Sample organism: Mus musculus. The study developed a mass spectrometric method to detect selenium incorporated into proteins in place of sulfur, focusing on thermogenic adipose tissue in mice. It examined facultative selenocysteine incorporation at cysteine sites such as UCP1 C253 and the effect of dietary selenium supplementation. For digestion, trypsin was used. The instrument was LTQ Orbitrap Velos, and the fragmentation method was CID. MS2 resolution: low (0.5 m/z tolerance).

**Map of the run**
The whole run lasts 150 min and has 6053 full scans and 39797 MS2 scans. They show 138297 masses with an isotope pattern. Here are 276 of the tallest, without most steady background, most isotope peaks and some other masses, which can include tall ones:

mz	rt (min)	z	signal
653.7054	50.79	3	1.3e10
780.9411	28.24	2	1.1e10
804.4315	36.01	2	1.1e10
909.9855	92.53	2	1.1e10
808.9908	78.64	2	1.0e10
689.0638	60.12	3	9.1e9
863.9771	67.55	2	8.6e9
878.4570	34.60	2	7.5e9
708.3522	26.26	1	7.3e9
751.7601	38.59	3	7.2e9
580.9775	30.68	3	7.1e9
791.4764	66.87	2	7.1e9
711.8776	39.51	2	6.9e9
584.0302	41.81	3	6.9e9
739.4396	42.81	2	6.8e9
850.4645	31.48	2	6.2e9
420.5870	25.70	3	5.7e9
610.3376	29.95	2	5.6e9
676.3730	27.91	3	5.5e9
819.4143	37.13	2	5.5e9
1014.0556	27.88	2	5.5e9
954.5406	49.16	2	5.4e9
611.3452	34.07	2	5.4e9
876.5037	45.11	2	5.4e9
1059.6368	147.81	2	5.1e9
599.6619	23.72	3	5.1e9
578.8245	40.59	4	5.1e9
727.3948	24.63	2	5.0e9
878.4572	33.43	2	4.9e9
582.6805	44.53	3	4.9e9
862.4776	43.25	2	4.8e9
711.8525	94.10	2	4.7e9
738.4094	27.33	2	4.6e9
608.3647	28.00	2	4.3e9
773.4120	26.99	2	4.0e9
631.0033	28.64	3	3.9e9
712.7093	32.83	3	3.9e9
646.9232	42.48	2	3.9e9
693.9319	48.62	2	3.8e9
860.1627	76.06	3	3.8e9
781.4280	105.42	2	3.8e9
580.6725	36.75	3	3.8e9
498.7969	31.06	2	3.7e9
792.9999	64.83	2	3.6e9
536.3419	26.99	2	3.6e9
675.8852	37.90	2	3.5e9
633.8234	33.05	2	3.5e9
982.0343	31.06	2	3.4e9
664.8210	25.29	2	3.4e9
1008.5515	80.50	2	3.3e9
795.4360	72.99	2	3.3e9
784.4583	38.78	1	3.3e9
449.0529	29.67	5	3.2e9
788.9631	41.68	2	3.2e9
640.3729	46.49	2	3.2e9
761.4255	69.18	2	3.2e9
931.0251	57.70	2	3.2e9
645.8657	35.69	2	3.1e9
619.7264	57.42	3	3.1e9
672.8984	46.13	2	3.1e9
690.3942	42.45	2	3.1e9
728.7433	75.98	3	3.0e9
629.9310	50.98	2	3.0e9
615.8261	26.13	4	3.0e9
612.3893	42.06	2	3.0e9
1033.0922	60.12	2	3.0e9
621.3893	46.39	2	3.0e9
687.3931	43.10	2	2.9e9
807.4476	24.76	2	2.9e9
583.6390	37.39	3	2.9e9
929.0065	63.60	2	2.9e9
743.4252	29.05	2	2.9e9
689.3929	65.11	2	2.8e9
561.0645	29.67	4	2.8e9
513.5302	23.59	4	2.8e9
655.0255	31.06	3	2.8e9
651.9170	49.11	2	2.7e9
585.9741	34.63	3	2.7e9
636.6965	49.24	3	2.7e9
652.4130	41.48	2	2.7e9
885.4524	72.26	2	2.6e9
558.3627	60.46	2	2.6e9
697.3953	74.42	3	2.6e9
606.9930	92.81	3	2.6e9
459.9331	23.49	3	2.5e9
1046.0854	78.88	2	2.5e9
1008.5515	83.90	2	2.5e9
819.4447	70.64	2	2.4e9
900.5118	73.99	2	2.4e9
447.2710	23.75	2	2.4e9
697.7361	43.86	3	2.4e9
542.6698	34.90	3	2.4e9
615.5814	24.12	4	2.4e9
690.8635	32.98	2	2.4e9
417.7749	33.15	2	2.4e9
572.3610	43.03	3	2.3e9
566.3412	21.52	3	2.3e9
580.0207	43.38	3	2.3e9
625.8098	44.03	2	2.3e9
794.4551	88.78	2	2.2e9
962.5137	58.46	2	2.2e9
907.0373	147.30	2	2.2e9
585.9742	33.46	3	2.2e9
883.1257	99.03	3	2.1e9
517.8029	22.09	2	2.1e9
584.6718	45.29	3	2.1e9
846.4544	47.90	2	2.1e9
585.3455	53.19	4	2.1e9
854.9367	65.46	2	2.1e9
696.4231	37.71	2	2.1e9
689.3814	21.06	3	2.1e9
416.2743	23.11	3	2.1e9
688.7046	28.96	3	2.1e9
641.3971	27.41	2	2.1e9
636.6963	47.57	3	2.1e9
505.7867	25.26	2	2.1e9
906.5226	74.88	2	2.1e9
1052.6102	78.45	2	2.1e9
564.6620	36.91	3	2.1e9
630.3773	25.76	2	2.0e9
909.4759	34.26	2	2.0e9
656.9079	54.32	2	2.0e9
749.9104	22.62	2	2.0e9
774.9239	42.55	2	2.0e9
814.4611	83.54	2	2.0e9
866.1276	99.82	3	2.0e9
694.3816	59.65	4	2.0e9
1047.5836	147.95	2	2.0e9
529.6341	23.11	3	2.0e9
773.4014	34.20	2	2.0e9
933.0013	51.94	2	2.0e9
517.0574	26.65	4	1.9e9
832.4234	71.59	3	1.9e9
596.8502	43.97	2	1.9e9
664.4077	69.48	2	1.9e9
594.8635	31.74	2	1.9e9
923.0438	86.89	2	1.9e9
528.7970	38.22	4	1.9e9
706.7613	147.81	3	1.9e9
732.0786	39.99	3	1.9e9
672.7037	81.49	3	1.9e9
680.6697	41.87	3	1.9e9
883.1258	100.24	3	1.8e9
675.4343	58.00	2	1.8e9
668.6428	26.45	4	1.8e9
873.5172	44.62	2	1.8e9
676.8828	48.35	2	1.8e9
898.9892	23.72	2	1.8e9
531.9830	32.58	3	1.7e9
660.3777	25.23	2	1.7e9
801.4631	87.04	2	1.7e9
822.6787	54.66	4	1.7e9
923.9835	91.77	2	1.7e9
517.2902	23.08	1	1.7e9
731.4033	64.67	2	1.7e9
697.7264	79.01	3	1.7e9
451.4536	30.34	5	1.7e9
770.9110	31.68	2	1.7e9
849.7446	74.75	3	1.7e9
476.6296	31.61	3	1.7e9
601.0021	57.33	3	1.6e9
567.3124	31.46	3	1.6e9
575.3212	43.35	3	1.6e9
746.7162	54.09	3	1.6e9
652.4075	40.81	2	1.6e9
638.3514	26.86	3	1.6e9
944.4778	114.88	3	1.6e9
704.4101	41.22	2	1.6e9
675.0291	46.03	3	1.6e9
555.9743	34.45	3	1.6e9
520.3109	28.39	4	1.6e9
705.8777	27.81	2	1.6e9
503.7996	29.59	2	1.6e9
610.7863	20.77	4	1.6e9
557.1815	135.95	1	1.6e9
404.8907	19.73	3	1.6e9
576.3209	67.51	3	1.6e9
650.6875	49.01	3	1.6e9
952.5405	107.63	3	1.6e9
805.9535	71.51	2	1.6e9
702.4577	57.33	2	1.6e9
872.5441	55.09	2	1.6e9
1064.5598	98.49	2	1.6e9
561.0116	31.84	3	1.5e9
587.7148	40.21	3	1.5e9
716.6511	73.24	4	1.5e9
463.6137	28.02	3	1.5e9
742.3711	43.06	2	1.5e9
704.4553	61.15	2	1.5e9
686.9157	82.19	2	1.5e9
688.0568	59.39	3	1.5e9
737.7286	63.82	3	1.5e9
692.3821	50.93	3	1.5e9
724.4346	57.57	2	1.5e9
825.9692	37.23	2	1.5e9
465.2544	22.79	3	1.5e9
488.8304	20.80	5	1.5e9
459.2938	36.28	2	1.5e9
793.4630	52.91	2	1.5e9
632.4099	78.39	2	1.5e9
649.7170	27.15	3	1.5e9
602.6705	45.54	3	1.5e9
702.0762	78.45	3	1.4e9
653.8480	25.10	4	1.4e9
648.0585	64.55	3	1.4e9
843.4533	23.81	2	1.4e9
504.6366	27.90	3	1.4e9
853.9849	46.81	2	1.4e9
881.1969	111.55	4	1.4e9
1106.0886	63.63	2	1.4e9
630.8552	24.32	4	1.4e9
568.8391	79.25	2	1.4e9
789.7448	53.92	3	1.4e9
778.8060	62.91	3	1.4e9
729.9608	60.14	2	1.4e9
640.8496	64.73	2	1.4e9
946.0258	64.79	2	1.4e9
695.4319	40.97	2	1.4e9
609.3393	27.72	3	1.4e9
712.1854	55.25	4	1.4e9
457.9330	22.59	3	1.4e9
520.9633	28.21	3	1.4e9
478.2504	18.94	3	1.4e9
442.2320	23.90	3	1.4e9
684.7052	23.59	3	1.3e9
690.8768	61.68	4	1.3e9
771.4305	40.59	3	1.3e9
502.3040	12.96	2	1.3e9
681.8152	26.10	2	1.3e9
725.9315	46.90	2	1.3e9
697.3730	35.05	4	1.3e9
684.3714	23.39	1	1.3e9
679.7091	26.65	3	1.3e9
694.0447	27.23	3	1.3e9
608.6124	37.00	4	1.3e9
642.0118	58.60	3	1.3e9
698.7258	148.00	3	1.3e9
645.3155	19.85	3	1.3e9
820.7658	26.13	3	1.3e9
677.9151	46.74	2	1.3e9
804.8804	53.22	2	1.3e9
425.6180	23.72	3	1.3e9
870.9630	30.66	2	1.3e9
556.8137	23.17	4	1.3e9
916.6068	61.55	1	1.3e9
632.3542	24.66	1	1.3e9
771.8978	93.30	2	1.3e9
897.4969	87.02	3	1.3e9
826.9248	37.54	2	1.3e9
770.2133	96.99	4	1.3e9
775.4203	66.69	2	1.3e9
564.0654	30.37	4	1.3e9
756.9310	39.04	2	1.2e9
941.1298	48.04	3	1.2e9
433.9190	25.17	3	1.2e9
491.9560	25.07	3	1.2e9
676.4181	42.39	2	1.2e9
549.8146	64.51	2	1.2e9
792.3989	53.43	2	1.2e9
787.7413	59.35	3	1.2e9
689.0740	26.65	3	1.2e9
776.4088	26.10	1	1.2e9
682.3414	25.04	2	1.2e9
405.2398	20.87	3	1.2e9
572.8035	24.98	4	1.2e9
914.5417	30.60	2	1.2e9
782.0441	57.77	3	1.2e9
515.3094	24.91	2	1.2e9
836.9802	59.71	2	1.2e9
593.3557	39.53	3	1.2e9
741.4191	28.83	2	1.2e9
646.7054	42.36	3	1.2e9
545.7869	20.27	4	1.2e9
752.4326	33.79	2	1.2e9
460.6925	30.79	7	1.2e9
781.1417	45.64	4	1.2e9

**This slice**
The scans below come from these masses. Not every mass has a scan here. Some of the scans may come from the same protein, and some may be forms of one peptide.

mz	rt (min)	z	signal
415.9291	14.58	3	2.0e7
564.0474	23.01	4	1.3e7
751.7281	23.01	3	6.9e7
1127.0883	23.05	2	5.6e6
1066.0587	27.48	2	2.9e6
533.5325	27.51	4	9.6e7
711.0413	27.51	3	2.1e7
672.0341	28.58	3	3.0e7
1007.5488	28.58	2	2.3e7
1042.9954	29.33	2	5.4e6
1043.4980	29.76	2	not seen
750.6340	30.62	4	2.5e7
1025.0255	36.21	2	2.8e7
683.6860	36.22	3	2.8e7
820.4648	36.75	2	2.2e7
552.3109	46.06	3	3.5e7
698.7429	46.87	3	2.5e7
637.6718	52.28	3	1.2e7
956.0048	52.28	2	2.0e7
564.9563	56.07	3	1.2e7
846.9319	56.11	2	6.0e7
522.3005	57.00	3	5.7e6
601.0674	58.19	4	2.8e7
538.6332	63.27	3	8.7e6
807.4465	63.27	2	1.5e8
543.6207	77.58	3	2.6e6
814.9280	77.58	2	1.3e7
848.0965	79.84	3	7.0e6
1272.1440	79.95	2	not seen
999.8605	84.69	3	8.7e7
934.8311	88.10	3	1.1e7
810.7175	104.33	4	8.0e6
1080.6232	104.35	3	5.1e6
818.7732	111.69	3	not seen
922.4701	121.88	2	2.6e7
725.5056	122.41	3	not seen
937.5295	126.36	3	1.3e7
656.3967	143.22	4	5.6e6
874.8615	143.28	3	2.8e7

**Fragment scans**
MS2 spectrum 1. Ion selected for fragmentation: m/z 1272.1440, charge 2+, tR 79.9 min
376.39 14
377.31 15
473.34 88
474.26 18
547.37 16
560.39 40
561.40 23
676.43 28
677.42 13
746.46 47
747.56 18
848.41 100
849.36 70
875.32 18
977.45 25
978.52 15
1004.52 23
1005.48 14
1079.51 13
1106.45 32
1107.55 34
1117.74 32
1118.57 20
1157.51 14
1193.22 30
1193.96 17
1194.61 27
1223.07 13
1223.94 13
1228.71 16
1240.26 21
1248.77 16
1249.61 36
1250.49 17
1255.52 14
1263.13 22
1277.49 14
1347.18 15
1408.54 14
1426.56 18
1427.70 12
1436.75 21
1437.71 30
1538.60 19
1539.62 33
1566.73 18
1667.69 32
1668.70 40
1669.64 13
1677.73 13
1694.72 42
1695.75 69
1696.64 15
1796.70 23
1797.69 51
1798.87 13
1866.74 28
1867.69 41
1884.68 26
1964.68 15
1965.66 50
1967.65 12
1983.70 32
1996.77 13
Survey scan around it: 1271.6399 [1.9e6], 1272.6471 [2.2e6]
First choice: (+229.16)-FGLEGDEESTMLEESVSPK(+229.16) at M+1, probability 0.99
Source protein: Talin-2 (Tln2, Q71LX4)
Assignments: 376.39 (y1), 473.34 (y2), 560.39 (y3), 746.46 (y5), 875.32 (y6), 1004.52 (y7), 1117.74 (y8), 1248.77 (y9), 1436.75 (y11), 1694.72 (y13), 1866.74 (y15), 377.31 (b1), 547.37 (b3), 676.43 (b4), 848.41 (b6), 977.45 (b7), 1106.45 (b8), 1538.60 (b12), 1667.69 (b13), 1796.70 (b14), 1677.73 (y13-17), 474.26 (y2 isotope), 677.42 (b4 isotope), 747.56 (y5 isotope), 849.36 (b6 isotope), 978.52 (b7 isotope), 1005.48 (y7 isotope), 1118.57 (y8 isotope), 1668.70 (b13 isotope)

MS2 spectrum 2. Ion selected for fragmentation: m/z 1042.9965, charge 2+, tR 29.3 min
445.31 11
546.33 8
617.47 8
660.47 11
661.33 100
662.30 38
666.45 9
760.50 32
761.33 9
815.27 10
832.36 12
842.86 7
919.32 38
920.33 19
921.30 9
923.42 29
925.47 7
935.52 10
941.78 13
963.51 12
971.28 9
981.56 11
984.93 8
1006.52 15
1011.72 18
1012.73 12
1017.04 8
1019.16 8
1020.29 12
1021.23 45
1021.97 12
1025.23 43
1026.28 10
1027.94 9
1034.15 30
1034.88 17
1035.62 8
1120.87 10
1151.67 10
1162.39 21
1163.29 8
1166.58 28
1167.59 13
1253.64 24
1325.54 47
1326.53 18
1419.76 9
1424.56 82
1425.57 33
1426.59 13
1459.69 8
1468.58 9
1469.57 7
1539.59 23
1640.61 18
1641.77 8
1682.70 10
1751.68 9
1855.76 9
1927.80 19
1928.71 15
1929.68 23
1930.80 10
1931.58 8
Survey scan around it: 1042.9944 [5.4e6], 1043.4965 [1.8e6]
First choice: (+229.16)-SQTDVYNESTNLTC(+125.05)R, probability 0.99
Source protein: Spastin (Spast, Q9QYY8)
Assignments: 617.47 (y4), 832.36 (y6), 919.32 (y7), 1162.39 (y9), 1325.54 (y10), 1424.56 (y11), 1539.59 (y12), 1640.61 (y13), 445.31 (b2), 546.33 (b3), 661.33 (b4), 760.50 (b5), 923.42 (b6), 1166.58 (b8), 1253.64 (b9), 1468.58 (b11), 1682.70 (b13), 815.27 (y6-17), 1751.68 (y14-17), 1034.15 (prec-18^2+), 662.30 (b4 isotope), 761.33 (b5 isotope), 920.33 (y7 isotope), 1163.29 (y9 isotope), 1167.59 (b8 isotope), 1326.53 (y10 isotope), 1425.57 (y11 isotope), 1469.57 (b11 isotope), 1641.77 (y13 isotope)

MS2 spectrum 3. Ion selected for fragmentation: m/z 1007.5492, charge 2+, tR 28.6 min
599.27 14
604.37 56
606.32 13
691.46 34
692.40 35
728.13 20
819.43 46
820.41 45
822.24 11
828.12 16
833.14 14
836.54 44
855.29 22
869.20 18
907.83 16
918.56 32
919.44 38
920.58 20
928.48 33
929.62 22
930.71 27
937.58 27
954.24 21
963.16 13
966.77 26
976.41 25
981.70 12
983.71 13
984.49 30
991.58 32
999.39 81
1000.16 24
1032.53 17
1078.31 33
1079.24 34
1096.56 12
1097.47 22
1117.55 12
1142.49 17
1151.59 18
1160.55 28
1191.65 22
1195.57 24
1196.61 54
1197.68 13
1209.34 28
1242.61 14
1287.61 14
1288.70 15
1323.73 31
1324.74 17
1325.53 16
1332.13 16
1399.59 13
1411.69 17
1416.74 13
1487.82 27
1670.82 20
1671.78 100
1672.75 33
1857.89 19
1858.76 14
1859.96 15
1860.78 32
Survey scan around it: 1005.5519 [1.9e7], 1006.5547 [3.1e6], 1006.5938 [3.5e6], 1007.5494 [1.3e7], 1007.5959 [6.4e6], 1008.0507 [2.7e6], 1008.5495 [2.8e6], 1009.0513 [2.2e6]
First choice: (+229.16)-NPSAQQQLVQSC(+125.05)K(+229.16), probability 0.99
Source protein: Talin-2 (Tln2, Q71LX4)
Assignments: 604.37 (y2), 691.46 (y3), 819.43 (y4), 918.56 (y5), 1287.61 (y8), 1670.82 (y12), 599.27 (b4), 1096.56 (b8), 1195.57 (b9), 1323.73 (b10), 999.39 (prec-17^2+), 1324.74 (b10 isotope)

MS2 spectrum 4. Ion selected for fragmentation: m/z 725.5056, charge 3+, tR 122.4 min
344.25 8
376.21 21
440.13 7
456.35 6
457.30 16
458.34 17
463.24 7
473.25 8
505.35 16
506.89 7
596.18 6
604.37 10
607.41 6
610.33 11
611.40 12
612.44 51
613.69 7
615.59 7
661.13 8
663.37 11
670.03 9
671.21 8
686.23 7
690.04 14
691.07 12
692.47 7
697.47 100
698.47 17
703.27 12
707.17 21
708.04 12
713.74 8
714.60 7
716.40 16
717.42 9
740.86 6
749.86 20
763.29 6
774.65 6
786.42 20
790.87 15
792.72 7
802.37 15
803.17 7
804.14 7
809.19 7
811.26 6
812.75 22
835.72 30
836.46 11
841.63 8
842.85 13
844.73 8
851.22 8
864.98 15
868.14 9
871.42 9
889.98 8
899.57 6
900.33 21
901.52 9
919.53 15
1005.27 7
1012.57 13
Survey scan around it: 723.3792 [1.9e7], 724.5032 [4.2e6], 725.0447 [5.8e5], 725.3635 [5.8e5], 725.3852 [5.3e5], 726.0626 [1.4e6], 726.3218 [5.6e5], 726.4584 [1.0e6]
First choice: not identified

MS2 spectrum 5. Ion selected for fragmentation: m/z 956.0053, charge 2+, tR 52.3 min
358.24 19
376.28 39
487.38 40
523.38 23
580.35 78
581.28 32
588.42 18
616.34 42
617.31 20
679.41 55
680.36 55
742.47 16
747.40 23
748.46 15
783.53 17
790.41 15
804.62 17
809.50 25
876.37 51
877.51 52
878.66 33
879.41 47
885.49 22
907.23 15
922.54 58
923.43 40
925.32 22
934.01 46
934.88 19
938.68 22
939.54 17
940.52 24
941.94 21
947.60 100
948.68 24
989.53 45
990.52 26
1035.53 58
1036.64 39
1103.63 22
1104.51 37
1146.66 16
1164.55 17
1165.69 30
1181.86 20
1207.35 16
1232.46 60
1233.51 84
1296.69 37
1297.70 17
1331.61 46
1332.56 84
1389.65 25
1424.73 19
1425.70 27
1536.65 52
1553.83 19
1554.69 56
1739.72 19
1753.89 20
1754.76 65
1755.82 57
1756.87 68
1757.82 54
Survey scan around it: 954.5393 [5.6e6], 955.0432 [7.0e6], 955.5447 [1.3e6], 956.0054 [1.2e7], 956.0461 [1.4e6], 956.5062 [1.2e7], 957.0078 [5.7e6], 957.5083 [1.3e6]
First choice: (+229.16)-QEEMELNEVGFK(+229.16), probability 0.99
Source protein: Oligophrenin-1 (Ophn1, Q99J31)
Assignments: 376.28 (y1), 523.38 (y2), 580.35 (y3), 679.41 (y4), 922.54 (y6), 1035.53 (y7), 1164.55 (y8), 1424.73 (y10), 1553.83 (y11), 358.24 (b1), 487.38 (b2), 616.34 (b3), 747.40 (b4), 876.37 (b5), 989.53 (b6), 1103.63 (b7), 1232.46 (b8), 1331.61 (b9), 790.41 (y5-18), 1146.66 (y8-18), 588.42 (a3), 581.28 (y3 isotope), 617.31 (b3 isotope), 923.43 (y6 isotope), 990.52 (b6 isotope), 1036.64 (y7 isotope)

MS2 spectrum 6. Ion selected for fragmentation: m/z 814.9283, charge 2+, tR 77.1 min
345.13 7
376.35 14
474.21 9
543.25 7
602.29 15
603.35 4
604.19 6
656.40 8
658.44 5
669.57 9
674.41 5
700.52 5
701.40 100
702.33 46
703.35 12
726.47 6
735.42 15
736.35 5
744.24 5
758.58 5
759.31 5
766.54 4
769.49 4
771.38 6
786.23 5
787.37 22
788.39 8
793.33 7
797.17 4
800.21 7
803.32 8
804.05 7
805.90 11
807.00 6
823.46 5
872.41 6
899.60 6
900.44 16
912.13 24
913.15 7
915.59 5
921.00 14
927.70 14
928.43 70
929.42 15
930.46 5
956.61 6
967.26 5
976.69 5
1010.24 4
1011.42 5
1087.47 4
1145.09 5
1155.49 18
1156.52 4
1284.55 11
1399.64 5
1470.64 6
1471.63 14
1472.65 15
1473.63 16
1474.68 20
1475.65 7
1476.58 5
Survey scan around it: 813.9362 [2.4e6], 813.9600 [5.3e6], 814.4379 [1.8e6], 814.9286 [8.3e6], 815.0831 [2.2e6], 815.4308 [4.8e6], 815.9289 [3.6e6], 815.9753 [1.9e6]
First choice: (+229.16)-DEC(+125.05)LLPC(+125.05)K(+229.16), probability 0.99
Source protein: Nuclear protein localization protein 4 homolog (Nploc4, P60670)
Assignments: 376.35 (y1), 604.19 (y2), 701.40 (y3), 927.70 (y5), 1155.49 (y6), 1284.55 (y7), 345.13 (b1), 474.21 (b2), 928.43 (b5), 674.41 (a3), 787.37 (a4), 900.44 (a5), 805.90 (prec-18^2+), 929.42 (b5 isotope), 1156.52 (y6 isotope)

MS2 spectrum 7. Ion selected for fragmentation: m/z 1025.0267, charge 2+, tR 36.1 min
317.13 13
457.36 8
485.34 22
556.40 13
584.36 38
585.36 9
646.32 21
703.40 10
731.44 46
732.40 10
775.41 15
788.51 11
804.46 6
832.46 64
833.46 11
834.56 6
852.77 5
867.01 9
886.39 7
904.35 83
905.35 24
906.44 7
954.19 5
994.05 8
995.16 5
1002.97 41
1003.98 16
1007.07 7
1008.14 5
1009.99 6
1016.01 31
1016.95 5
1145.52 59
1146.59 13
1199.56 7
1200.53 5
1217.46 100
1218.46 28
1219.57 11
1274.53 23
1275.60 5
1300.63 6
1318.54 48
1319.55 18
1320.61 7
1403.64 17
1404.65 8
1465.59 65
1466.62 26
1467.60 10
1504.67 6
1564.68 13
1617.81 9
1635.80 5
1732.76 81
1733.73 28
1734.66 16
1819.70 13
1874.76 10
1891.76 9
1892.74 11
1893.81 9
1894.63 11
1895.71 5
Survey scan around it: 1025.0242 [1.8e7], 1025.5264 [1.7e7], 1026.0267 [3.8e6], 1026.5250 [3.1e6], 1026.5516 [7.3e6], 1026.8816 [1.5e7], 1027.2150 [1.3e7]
First choice: (+229.16)-SPAVFTPTDEETIQER, probability 0.99
Source protein: Interferon inducible GTPase 1C (Iigp1c, Q3UED7)
Assignments: 646.32 (y5), 775.41 (y6), 904.35 (y7), 1217.46 (y10), 1318.54 (y11), 1465.59 (y12), 1564.68 (y13), 1635.80 (y14), 1732.76 (y15), 867.01 (y15^2+), 317.13 (b1), 485.34 (b3), 584.36 (b4), 731.44 (b5), 832.46 (b6), 1145.52 (b9), 1274.53 (b10), 1403.64 (b11), 1504.67 (b12), 1617.81 (b13), 1874.76 (b15), 886.39 (y7-18), 1199.56 (y10-18), 1300.63 (y11-18), 457.36 (a3), 556.40 (a4), 703.40 (a5), 804.46 (a6), 1016.01 (prec-18^2+), 585.36 (b4 isotope), 732.40 (b5 isotope), 833.46 (b6 isotope), 905.35 (y7 isotope), 1146.59 (b9 isotope), 1218.46 (y10 isotope), 1275.60 (b10 isotope), 1319.55 (y11 isotope), 1404.65 (b11 isotope), 1466.62 (y12 isotope), 1733.73 (y15 isotope)

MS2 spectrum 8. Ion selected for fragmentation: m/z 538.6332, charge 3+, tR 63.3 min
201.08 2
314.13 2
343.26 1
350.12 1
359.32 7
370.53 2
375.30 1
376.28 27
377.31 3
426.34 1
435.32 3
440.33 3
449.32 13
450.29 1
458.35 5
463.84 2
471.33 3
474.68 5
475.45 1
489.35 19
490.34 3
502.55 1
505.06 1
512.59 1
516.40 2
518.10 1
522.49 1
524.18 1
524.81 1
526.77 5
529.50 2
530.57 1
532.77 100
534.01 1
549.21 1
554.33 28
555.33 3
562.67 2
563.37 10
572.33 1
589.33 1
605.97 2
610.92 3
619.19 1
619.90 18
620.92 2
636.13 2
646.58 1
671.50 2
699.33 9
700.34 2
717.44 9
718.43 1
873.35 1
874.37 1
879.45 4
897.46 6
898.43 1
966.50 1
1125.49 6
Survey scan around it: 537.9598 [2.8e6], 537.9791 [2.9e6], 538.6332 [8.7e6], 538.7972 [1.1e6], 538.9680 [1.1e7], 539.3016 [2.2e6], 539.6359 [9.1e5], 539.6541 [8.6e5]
First choice: (+229.16)-LQC(+125.05)PTC(+125.05)IK(+229.16), probability 0.99
Source protein: Methionine aminopeptidase 1 (Metap1, Q8BP48)
Assignments: 376.28 (y1), 489.35 (y2), 717.44 (y3), 458.35 (y5^2+), 699.33 (b3), 897.46 (b5), 1125.49 (b6), 619.90 (b7^2+), 879.45 (b5-18), 440.33 (b5-18^2+), 554.33 (b6-18^2+), 610.92 (b7-18^2+), 449.32 (b5^2+ or y5-18^2+), 563.37 (b6^2+ or y6-18^2+), 532.77 (prec-18^3+), 377.31 (y1 isotope), 490.34 (y2 isotope), 700.34 (b3 isotope), 718.43 (y3 isotope), 898.43 (b5 isotope)

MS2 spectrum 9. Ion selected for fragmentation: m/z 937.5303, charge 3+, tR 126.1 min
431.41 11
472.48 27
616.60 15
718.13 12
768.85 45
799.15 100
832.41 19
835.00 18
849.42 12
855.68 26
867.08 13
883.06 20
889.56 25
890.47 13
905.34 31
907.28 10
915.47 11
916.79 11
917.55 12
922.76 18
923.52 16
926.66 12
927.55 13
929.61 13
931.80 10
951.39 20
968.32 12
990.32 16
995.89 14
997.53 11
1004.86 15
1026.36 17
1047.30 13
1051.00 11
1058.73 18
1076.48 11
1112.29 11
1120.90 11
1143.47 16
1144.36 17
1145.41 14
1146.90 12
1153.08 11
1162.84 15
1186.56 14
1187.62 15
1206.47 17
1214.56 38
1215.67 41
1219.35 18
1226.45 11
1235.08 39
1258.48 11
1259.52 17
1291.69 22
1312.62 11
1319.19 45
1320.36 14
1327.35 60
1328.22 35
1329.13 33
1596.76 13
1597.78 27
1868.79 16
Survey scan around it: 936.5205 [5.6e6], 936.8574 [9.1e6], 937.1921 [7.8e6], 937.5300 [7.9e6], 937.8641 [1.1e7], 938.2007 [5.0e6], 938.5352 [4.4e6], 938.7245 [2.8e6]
First choice: (+229.16)-IC(+125.05)FNTPLAPQALEDVK(+229.16)NVVR, probability 0.99
Source protein: Mitochondrial Rho GTPase 1 (Rhot1, Q8BG51)
Assignments: 472.48 (y6^2+), 1058.73 (y7), 1187.62 (y8), 1596.76 (y12), 799.15 (y12^2+), 990.32 (y16^2+), 1047.30 (y17^2+), 1120.90 (y18^2+), 1235.08 (y19^2+), 832.41 (b4), 1143.47 (b7), 1214.56 (b8), 1162.84 (b16^2+), 1319.19 (b19^2+), 926.66 (y6-17), 915.47 (b5-18), 931.80 (prec-18^3+)

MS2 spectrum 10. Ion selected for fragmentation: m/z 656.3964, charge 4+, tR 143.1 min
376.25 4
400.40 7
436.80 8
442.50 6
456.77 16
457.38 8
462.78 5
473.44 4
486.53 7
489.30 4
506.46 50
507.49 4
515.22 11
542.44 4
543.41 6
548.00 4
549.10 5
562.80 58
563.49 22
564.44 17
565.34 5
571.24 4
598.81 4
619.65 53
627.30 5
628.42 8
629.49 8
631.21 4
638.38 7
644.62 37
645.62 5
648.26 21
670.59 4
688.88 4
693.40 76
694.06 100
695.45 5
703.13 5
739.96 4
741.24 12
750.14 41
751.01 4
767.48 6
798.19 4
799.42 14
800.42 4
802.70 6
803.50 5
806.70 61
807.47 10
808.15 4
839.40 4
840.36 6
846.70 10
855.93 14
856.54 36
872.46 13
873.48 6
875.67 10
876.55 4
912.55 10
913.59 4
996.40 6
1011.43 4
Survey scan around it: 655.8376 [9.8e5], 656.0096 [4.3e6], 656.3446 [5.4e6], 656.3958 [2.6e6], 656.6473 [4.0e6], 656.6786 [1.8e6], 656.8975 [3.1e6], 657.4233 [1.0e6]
First choice: (+229.16)-QALQEIVILPSLRPELFTGLR, probability 0.90
Source protein: Spastin (Spast, Q9QYY8)
Assignments: 644.62 (y11^2+), 693.40 (y12^2+), 750.14 (y13^2+), 806.70 (y14^2+), 855.93 (y15^2+), 542.44 (b3), 799.42 (b5), 506.46 (b7^2+), 456.77 (b6^2+ or y12-18^3+), 912.55 (b6 or y16^2+), 800.42 (b5 isotope)

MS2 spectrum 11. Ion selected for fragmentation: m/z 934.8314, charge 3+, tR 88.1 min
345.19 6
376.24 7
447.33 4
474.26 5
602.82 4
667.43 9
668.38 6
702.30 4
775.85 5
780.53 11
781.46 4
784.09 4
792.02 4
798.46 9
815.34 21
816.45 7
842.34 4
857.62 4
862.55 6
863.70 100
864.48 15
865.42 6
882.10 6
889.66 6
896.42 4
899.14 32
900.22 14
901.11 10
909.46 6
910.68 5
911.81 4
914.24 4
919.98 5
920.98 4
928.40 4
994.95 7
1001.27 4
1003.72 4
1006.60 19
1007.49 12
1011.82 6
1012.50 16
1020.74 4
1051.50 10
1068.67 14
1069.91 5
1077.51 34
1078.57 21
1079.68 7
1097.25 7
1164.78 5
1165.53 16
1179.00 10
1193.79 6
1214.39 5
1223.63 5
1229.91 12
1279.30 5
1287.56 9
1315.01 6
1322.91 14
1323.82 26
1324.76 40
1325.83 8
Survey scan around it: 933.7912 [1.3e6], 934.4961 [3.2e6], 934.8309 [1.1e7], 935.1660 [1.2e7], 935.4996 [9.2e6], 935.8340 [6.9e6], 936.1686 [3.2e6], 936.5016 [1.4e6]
Against scan 6, the neutral mass is about 1173.63 Da heavier. Shared peaks include that scan's b1, b2, b5 and y1.
First choice: (+229.16)-DEC(+125.05)LLPC(+125.05)K(+229.16)DAPELGYAK(+229.16), probability 0.99
Source protein: Nuclear protein localization protein 4 homolog (Nploc4, P60670)
Assignments: 376.24 (y1), 447.33 (y2), 667.43 (y4), 780.53 (y5), 909.46 (y6), 1006.60 (y7), 1077.51 (y8), 889.66 (y11^2+), 1051.50 (y14^2+), 1165.53 (y15^2+), 1229.91 (y16^2+), 345.19 (b1), 474.26 (b2), 702.30 (b3), 815.34 (b4), 928.40 (b5), 863.70 (b9^2+), 899.14 (b10^2+), 1012.50 (b12^2+), 1068.67 (b13^2+), 1097.25 (b14^2+), 1179.00 (b15^2+), 781.46 (y5 isotope), 816.45 (b4 isotope), 1078.57 (y8 isotope)

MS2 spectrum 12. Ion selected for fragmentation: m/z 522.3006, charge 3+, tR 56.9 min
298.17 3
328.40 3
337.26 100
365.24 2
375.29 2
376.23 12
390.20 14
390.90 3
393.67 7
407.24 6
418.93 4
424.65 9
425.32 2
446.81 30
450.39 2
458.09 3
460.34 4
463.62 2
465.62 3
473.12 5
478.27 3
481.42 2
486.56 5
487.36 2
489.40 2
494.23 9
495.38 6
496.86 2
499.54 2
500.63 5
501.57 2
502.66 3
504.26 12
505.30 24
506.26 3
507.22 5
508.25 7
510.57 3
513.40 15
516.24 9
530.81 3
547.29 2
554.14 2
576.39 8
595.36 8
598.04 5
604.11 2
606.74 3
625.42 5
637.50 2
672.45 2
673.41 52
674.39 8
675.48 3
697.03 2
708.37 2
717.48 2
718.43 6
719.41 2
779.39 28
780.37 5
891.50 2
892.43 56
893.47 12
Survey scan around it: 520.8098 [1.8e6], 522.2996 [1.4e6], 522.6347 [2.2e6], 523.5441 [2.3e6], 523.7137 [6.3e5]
First choice: (+229.16)-EAMFALPAEK(+229.16), probability 0.99
Source protein: Disheveled-associated activator of morphogenesis 1 (Daam1, Q8BPM0)
Assignments: 376.23 (y1), 505.30 (y2), 576.39 (y3), 673.41 (y4), 337.26 (y4^2+), 708.37 (b4), 779.39 (b5), 390.20 (b5^2+), 892.43 (b6), 446.81 (b6^2+), 494.23 (y7-17^2+ or y7-18^2+), 516.24 (prec-18^3+), 506.26 (y2 isotope), 674.39 (y4 isotope), 780.37 (b5 isotope), 893.47 (b6 isotope)

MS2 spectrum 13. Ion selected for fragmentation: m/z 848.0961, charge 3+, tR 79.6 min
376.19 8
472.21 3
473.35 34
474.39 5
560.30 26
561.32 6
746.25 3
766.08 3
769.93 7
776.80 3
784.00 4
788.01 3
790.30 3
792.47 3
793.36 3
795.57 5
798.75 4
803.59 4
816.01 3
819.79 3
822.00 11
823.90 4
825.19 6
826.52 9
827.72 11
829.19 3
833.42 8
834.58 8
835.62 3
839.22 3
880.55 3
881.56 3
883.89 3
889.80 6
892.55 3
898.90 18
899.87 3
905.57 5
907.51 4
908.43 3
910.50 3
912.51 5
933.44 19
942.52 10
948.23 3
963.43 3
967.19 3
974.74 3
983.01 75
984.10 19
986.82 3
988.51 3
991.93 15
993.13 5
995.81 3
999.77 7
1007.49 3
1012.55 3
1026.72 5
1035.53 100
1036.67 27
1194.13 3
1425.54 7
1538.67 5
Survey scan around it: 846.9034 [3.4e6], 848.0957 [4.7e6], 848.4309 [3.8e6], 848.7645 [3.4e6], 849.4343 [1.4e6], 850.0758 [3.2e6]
First choice: (+229.16)-FGLEGDEESTMLEESVSPK(+229.16), probability 0.90
Source protein: Talin-2 (Tln2, Q71LX4)
Assignments: 376.19 (y1), 473.35 (y2), 560.30 (y3), 905.57 (y14^2+), 1425.54 (b11), 1538.67 (b12), 769.93 (b12^2+), 834.58 (b13^2+), 898.90 (b14^2+), 942.52 (b15^2+), 991.93 (b16^2+), 1035.53 (b17^2+), 889.80 (b14-18^2+), 933.44 (b15-18^2+), 983.01 (b16-18^2+), 474.39 (y2 isotope), 561.32 (y3 isotope)

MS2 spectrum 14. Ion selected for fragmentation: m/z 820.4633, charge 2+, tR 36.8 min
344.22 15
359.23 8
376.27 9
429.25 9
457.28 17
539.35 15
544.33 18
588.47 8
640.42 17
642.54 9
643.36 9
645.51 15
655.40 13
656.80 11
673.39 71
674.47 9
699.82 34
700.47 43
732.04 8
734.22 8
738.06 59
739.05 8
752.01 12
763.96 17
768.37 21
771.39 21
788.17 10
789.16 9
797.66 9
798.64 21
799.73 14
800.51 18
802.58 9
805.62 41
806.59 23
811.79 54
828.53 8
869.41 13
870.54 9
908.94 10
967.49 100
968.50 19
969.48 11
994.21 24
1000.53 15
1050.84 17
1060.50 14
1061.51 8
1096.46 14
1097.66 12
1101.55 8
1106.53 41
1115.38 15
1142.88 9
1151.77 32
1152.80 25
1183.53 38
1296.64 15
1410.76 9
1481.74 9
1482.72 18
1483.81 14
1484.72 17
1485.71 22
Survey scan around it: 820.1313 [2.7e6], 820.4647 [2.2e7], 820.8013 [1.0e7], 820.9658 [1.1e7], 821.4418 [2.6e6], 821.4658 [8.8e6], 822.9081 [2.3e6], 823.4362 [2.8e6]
First choice: (+229.16)-NLSEPVMTYK(+229.16), probability 0.99
Source protein: Oligophrenin-1 (Ophn1, Q99J31)
Assignments: 376.27 (y1), 539.35 (y2), 640.42 (y3), 771.39 (y4), 967.49 (y6), 1096.46 (y7), 1183.53 (y8), 1296.64 (y9), 344.22 (b1), 457.28 (b2), 544.33 (b3), 673.39 (b4), 869.41 (b6), 1000.53 (b7), 1101.55 (b8), 359.23 (y1-17), 655.40 (b4-18), 429.25 (a2), 811.79 (prec-18^2+), 674.47 (b4 isotope), 968.50 (y6 isotope)

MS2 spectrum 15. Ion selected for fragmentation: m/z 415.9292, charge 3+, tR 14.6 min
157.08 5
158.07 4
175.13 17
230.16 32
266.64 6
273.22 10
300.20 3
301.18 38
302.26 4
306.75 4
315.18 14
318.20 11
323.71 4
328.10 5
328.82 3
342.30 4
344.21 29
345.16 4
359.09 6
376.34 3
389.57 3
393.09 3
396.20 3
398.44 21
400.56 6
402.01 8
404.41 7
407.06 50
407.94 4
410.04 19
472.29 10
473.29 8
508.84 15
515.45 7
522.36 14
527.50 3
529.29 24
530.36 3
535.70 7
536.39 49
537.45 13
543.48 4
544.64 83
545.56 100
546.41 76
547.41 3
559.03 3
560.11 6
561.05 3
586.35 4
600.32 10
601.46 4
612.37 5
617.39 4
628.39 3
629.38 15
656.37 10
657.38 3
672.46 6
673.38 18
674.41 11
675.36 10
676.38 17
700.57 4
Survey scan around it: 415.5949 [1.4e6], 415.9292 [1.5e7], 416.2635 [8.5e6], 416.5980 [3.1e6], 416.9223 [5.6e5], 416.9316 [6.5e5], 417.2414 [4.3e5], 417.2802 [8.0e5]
First choice: (+229.16)-ADLANK(+229.16)R, probability 0.70
Source protein: Ras-related protein Rab-5A (Rab5a, Q9CQD1) (or a close relative), if the peptide is right
Assignments: 175.13 (y1), 301.18 (b1), 529.29 (b3), 600.32 (b4), 536.39 (b6^2+), 629.38 (y3-17), 273.22 (a1), 410.04 (prec-18^3+), 530.36 (b3 isotope), 601.46 (b4 isotope)

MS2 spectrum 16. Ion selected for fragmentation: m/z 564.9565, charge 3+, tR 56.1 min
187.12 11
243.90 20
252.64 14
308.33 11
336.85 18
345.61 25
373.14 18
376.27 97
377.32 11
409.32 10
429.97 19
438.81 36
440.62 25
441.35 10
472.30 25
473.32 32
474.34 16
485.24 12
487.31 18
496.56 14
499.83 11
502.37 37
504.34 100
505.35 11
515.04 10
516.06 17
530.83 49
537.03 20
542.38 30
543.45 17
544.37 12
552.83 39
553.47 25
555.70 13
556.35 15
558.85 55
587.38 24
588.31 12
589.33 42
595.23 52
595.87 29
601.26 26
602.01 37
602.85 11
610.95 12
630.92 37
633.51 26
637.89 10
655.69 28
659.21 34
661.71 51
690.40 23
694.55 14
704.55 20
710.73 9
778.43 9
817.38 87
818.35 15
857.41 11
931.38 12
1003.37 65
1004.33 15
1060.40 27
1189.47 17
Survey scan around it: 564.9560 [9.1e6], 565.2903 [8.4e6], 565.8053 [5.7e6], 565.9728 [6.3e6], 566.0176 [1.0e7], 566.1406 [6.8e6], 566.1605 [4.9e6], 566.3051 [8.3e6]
First choice: (+229.16)-DMIC(+125.05)WGEQK(+229.16), probability 0.99
Source protein: Phosphomevalonate kinase (Pmvk, Q9D1G2)
Assignments: 376.27 (y1), 504.34 (y2), 252.64 (y2^2+), 633.51 (y3), 690.40 (y4), 345.61 (y4^2+), 438.81 (y5^2+), 552.83 (y6^2+), 589.33 (b3), 817.38 (b4), 409.32 (b4^2+), 1003.37 (b5), 502.37 (b5^2+), 1060.40 (b6), 530.83 (b6^2+), 1189.47 (b7), 595.23 (b7^2+), 659.21 (b8^2+), 487.31 (y2-17), 336.85 (y4-18^2+), 558.85 (prec-18^3+), 377.32 (y1 isotope), 505.35 (y2 isotope), 818.35 (b4 isotope), 1004.33 (b5 isotope)

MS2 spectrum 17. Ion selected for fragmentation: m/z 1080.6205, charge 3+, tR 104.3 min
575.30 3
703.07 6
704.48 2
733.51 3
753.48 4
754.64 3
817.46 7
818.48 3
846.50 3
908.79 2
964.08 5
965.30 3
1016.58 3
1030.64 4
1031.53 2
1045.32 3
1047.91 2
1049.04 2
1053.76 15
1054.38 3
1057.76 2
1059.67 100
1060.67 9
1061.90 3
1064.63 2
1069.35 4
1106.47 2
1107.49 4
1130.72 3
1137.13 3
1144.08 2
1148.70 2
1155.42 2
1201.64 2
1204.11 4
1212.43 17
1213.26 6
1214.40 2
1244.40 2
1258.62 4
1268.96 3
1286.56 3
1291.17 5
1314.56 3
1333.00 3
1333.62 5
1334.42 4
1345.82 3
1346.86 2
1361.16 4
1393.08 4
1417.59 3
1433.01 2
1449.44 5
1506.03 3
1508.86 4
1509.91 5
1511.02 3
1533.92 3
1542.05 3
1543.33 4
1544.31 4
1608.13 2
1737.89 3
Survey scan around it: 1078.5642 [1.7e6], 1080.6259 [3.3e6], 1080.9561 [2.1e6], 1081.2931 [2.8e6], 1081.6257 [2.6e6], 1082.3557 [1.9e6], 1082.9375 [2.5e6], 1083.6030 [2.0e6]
First choice: (+229.16)-IITM(+15.99)LPSSMNAVEVYSGANGILK(+229.16)K(+229.16), probability 0.99
Source protein: 3-hydroxyisobutyrate dehydrogenase, mitochondrial (Hibadh, Q99L13)
Assignments: 733.51 (y2), 846.50 (y3), 1016.58 (y5), 1130.72 (y6), 1345.82 (y9), 1508.86 (y10), 1212.43 (y19^2+), 1449.44 (y23^2+), 704.48 (b4), 817.46 (b5), 1333.62 (b10), 818.48 (b5 isotope), 1346.86 (y9 isotope), 1509.91 (y10 isotope)

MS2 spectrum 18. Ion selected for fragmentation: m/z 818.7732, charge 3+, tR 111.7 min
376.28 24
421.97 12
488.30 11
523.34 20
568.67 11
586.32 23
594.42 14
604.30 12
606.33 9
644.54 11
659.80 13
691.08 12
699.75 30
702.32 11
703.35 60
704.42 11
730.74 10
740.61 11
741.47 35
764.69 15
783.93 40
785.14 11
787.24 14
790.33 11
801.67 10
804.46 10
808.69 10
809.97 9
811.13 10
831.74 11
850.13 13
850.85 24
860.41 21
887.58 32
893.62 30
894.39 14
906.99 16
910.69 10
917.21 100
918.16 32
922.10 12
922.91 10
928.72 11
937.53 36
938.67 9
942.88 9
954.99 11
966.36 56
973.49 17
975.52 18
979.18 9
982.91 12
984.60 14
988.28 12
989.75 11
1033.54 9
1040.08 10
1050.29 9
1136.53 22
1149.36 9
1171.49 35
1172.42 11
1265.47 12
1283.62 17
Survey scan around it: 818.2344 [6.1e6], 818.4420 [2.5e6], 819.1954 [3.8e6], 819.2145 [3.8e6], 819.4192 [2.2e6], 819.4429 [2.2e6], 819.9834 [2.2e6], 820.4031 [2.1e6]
First choice: (+229.16)-DIPFSAIYFPVYAHC(+125.05)K(+229.16), probability 0.95
Source protein: Electrogenic aspartate/glutamate antiporter SLC25A12, mitochondrial (Slc25a12, Q8BH59)
Assignments: 376.28 (y1), 604.30 (y2), 975.52 (y5), 488.30 (y5^2+), 1171.49 (y7), 659.80 (y8^2+), 702.32 (b4), 860.41 (b6), 973.49 (b7), 1136.53 (b8), 568.67 (b8^2+), 1283.62 (b9), 691.08 (b10^2+), 740.61 (b11^2+), 1040.08 (b15^2+), 917.21 (b14-18^2+), 586.32 (y7^2+ or y2-18), 741.47 (y9^2+ or y3), 1172.42 (y7 isotope)

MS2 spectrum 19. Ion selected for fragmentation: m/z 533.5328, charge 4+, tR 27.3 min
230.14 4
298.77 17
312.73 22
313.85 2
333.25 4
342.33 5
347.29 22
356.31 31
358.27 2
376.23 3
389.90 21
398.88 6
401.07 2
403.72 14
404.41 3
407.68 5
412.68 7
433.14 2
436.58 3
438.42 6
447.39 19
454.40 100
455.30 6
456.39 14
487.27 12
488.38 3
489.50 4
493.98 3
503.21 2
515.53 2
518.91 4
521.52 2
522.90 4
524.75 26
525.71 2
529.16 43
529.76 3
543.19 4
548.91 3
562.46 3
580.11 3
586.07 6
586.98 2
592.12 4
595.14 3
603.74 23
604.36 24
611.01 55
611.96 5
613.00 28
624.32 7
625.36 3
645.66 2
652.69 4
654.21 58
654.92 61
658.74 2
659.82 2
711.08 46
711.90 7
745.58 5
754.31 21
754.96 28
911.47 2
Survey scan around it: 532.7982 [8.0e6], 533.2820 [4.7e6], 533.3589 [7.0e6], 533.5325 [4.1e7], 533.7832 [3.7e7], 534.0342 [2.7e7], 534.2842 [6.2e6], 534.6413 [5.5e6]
First choice: (+229.16)-QEHSISPTDFC(+125.05)RK(+229.16), probability 0.99
Source protein: Mitochondrial Rho GTPase 1 (Rhot1, Q8BG51)
Assignments: 376.23 (y1), 454.40 (y4^2+), 562.46 (y6^2+), 611.01 (y7^2+), 654.21 (y8^2+), 711.08 (y9^2+), 754.31 (y10^2+), 487.27 (b2), 624.32 (b3), 312.73 (b3^2+), 356.31 (b4^2+), 911.47 (b6), 456.39 (b6^2+), 613.00 (b9^2+), 447.39 (b6-18^2+), 603.74 (b9-18^2+), 529.16 (prec-18^4+), 488.38 (b2 isotope), 625.36 (b3 isotope)

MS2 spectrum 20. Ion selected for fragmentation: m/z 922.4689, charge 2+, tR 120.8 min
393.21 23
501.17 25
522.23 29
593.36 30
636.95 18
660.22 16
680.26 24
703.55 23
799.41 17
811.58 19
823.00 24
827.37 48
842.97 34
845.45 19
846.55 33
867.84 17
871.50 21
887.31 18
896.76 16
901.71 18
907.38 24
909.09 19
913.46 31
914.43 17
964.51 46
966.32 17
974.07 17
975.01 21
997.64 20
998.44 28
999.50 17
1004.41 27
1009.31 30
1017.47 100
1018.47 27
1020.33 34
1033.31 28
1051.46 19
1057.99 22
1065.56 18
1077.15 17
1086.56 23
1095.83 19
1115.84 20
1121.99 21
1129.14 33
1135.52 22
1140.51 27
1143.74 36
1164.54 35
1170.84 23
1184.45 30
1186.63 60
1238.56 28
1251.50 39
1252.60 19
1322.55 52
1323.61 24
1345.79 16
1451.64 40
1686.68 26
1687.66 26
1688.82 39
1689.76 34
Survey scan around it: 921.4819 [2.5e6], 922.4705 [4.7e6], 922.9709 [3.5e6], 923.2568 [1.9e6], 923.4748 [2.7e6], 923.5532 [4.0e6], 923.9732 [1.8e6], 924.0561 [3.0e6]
First choice: (+229.16)-YEASFPFLSLC(+125.05)GR, probability 0.99
Source protein: UPF0598 protein C8orf82 homolog (Q8VE95)
Assignments: 660.22 (y5), 1017.47 (y8), 1164.54 (y9), 1251.50 (y10), 1322.55 (y11), 1451.64 (y12), 393.21 (b1), 522.23 (b2), 593.36 (b3), 680.26 (b4), 827.37 (b5), 1184.45 (b8), 799.41 (a5), 913.46 (prec-18^2+), 1018.47 (y8 isotope), 1252.60 (y10 isotope), 1323.61 (y11 isotope)

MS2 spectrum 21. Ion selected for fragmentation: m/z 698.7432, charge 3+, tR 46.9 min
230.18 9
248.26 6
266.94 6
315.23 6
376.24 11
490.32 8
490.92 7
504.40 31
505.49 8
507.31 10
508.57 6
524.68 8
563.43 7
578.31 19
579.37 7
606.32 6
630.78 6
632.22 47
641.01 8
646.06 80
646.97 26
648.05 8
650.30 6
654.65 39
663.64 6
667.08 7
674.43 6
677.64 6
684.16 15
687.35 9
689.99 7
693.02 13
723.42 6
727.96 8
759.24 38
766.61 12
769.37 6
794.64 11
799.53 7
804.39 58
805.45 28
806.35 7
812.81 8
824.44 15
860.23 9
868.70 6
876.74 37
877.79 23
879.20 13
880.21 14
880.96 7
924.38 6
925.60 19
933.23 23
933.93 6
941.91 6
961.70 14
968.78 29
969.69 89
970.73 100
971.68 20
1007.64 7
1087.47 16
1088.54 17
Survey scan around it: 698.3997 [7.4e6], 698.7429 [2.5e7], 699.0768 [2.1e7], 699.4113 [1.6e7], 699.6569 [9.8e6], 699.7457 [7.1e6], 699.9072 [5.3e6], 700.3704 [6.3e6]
First choice: (+229.16)-LGYSK(+229.16)PWPEAMK(+229.16), probability 0.99
Source protein: Angiotensin-converting enzyme (Ace, P09470)
Assignments: 376.24 (y1), 507.31 (y2), 578.31 (y3), 804.39 (y5), 1087.47 (y7), 766.61 (y9^2+), 876.74 (y11^2+), 563.43 (b3), 650.30 (b4), 1007.64 (b5), 504.40 (b5^2+), 646.06 (b7^2+), 759.24 (b9^2+), 794.64 (b10^2+), 860.23 (b11^2+), 490.32 (y2-17), 632.22 (b4-18), 315.23 (a1), 693.02 (prec-18^3+), 579.37 (y3 isotope), 805.45 (y5 isotope)

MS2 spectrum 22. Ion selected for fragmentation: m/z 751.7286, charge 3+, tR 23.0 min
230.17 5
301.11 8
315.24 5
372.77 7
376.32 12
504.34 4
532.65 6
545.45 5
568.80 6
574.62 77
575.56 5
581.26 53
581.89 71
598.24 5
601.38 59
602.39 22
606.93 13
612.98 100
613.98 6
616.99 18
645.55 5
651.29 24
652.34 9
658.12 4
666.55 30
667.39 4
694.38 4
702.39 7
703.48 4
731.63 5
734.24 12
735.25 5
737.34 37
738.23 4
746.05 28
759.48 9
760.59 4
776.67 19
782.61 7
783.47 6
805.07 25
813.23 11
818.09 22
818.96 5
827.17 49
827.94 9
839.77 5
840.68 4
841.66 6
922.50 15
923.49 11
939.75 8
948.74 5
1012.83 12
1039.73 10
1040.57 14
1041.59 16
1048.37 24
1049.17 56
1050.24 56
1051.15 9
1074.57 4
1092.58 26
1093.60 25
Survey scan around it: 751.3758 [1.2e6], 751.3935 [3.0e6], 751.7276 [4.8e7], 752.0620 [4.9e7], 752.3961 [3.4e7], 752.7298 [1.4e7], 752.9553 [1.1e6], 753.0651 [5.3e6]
First choice: (+42.01)-MEDDRK(+229.16)DAVYGTPQK(+229.16), probability 0.99
Source protein: Isoform 2 of Choline transporter-like protein 2 (Slc44a2, Q8BY89-2) (or a close relative)
Assignments: 376.32 (y1), 504.34 (y2), 601.38 (y3), 702.39 (y4), 759.48 (y5), 922.50 (y6), 1092.58 (y8), 574.62 (y11^3+), 612.98 (y12^3+), 651.29 (y13^3+), 1040.57 (y14^2+), 581.26 (b7^2+), 616.99 (b8^2+), 666.55 (b9^2+), 776.67 (b11^2+), 827.17 (b12^2+), 1074.57 (y8-18), 818.09 (b12-18^2+), 746.05 (prec-18^3+), 602.39 (y3 isotope), 703.48 (y4 isotope), 760.59 (y5 isotope)

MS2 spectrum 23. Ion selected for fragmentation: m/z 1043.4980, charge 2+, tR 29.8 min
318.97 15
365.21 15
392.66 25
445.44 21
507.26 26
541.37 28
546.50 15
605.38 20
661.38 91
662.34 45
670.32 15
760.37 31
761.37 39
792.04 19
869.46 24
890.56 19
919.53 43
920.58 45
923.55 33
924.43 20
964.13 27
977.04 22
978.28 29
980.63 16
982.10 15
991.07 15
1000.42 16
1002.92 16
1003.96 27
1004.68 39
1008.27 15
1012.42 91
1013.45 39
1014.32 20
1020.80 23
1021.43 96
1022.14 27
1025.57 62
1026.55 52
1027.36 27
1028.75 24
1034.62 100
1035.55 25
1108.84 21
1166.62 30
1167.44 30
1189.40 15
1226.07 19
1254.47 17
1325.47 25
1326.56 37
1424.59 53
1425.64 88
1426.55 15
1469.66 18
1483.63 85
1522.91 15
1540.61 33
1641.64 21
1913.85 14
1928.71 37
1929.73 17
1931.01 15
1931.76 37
First choice: (+229.16)-SQTDVYN(+0.98)ESTNLTC(+125.05)R, probability 0.45; else (+229.16)-SQTDVYNESTNLTC(+125.05)R at M+1, probability 0.10; else (+229.16)-SQTDVYNESTN(+0.98)LTC(+125.05)R, probability 0.10
The 1 Da shift has two readings: isotope or deamidation.
Source protein: Spastin (Spast, Q9QYY8), if the peptide is right
Assignments (first sequence): 919.53 (y7), 1326.56 (y10), 1425.64 (y11), 1540.61 (y12), 1641.64 (y13), 445.44 (b2), 546.50 (b3), 661.38 (b4), 760.37 (b5), 923.55 (b6), 1254.47 (b9), 1469.66 (b11), 1021.43 (b7-17), 1034.62 (prec-18^2+), 662.34 (b4 isotope), 924.43 (b6 isotope), 1426.55 (y11 isotope)

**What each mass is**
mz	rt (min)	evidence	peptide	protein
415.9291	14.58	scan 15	(+229.16)-ADLANK(+229.16)R (uncertain)	Rab5a (or a close relative), if the peptide is right
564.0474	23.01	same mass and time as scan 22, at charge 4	(+42.01)-MEDDRK(+229.16)DAVYGTPQK(+229.16)	Slc44a2 (or a close relative)
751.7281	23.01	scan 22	(+42.01)-MEDDRK(+229.16)DAVYGTPQK(+229.16)	Slc44a2 (or a close relative)
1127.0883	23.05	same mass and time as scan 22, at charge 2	(+42.01)-MEDDRK(+229.16)DAVYGTPQK(+229.16)	Slc44a2 (or a close relative)
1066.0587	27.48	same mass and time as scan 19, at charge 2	(+229.16)-QEHSISPTDFC(+125.05)RK(+229.16)	Rhot1
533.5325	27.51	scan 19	(+229.16)-QEHSISPTDFC(+125.05)RK(+229.16)	Rhot1
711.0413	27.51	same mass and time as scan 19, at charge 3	(+229.16)-QEHSISPTDFC(+125.05)RK(+229.16)	Rhot1
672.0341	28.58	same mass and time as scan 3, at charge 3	(+229.16)-NPSAQQQLVQSC(+125.05)K(+229.16)	Tln2
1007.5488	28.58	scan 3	(+229.16)-NPSAQQQLVQSC(+125.05)K(+229.16)	Tln2
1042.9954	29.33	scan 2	(+229.16)-SQTDVYNESTNLTC(+125.05)R	Spast
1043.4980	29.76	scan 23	(+229.16)-SQTDVYN(+0.98)ESTNLTC(+125.05)R (only a guess)	Spast, if the peptide is right
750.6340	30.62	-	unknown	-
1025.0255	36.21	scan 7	(+229.16)-SPAVFTPTDEETIQER	Iigp1c
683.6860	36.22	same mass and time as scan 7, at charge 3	(+229.16)-SPAVFTPTDEETIQER	Iigp1c
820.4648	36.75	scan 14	(+229.16)-NLSEPVMTYK(+229.16)	Ophn1
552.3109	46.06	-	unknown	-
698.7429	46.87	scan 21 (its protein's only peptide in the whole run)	(+229.16)-LGYSK(+229.16)PWPEAMK(+229.16)	Ace (rests on one peptide)
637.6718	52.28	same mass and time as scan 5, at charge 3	(+229.16)-QEEMELNEVGFK(+229.16)	Ophn1
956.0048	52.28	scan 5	(+229.16)-QEEMELNEVGFK(+229.16)	Ophn1
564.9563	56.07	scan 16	(+229.16)-DMIC(+125.05)WGEQK(+229.16)	Pmvk
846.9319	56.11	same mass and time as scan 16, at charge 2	(+229.16)-DMIC(+125.05)WGEQK(+229.16)	Pmvk
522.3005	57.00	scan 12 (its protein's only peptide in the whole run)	(+229.16)-EAMFALPAEK(+229.16)	Daam1 (rests on one peptide)
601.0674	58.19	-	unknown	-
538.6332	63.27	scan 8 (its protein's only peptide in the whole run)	(+229.16)-LQC(+125.05)PTC(+125.05)IK(+229.16)	Metap1 (rests on one peptide)
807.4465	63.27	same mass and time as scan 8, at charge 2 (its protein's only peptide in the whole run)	(+229.16)-LQC(+125.05)PTC(+125.05)IK(+229.16)	Metap1 (rests on one peptide)
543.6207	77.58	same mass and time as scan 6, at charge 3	(+229.16)-DEC(+125.05)LLPC(+125.05)K(+229.16)	Nploc4
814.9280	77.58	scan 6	(+229.16)-DEC(+125.05)LLPC(+125.05)K(+229.16)	Nploc4
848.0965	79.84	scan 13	(+229.16)-FGLEGDEESTMLEESVSPK(+229.16)	Tln2
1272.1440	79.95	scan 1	(+229.16)-FGLEGDEESTMLEESVSPK(+229.16) at M+1	Tln2
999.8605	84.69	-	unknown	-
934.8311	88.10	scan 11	(+229.16)-DEC(+125.05)LLPC(+125.05)K(+229.16)DAPELGYAK(+229.16)	Nploc4
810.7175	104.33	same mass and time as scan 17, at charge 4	(+229.16)-IITM(+15.99)LPSSMNAVEVYSGANGILK(+229.16)K(+229.16)	Hibadh
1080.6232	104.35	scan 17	(+229.16)-IITM(+15.99)LPSSMNAVEVYSGANGILK(+229.16)K(+229.16)	Hibadh
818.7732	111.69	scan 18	(+229.16)-DIPFSAIYFPVYAHC(+125.05)K(+229.16)	Slc25a12
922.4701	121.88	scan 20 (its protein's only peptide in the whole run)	(+229.16)-YEASFPFLSLC(+125.05)GR	UPF0598 protein C8orf82 homolog (Q8VE95) (rests on one peptide)
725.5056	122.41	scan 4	unknown	-
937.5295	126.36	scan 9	(+229.16)-IC(+125.05)FNTPLAPQALEDVK(+229.16)NVVR	Rhot1
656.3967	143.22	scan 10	(+229.16)-QALQEIVILPSLRPELFTGLR	Spast
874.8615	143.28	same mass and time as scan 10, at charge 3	(+229.16)-QALQEIVILPSLRPELFTGLR	Spast

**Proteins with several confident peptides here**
- Scans 1, 3 and 13: 2 peptides of Talin-2 (Tln2, Q71LX4). These scans cover residues 412-430 and 948-960 of its 2375 residues.
- Scans 2 and 10: 2 peptides of Spastin (Spast, Q9QYY8). These scans cover residues 205-219 and 350-370 of its 614 residues. Scan 23 may belong here too.
- Scans 5 and 14: 2 peptides of Oligophrenin-1 (Ophn1, Q99J31). These scans cover residues 377-388 and 455-464 of its 802 residues.
- Scans 6 and 11: 2 peptides of Nuclear protein localization protein 4 homolog (Nploc4, P60670). These scans cover residues 397-413 of its 608 residues.
- Scans 9 and 19: 2 peptides of Mitochondrial Rho GTPase 1 (Rhot1, Q8BG51). These scans cover residues 228-247 and 549-561 of its 631 residues.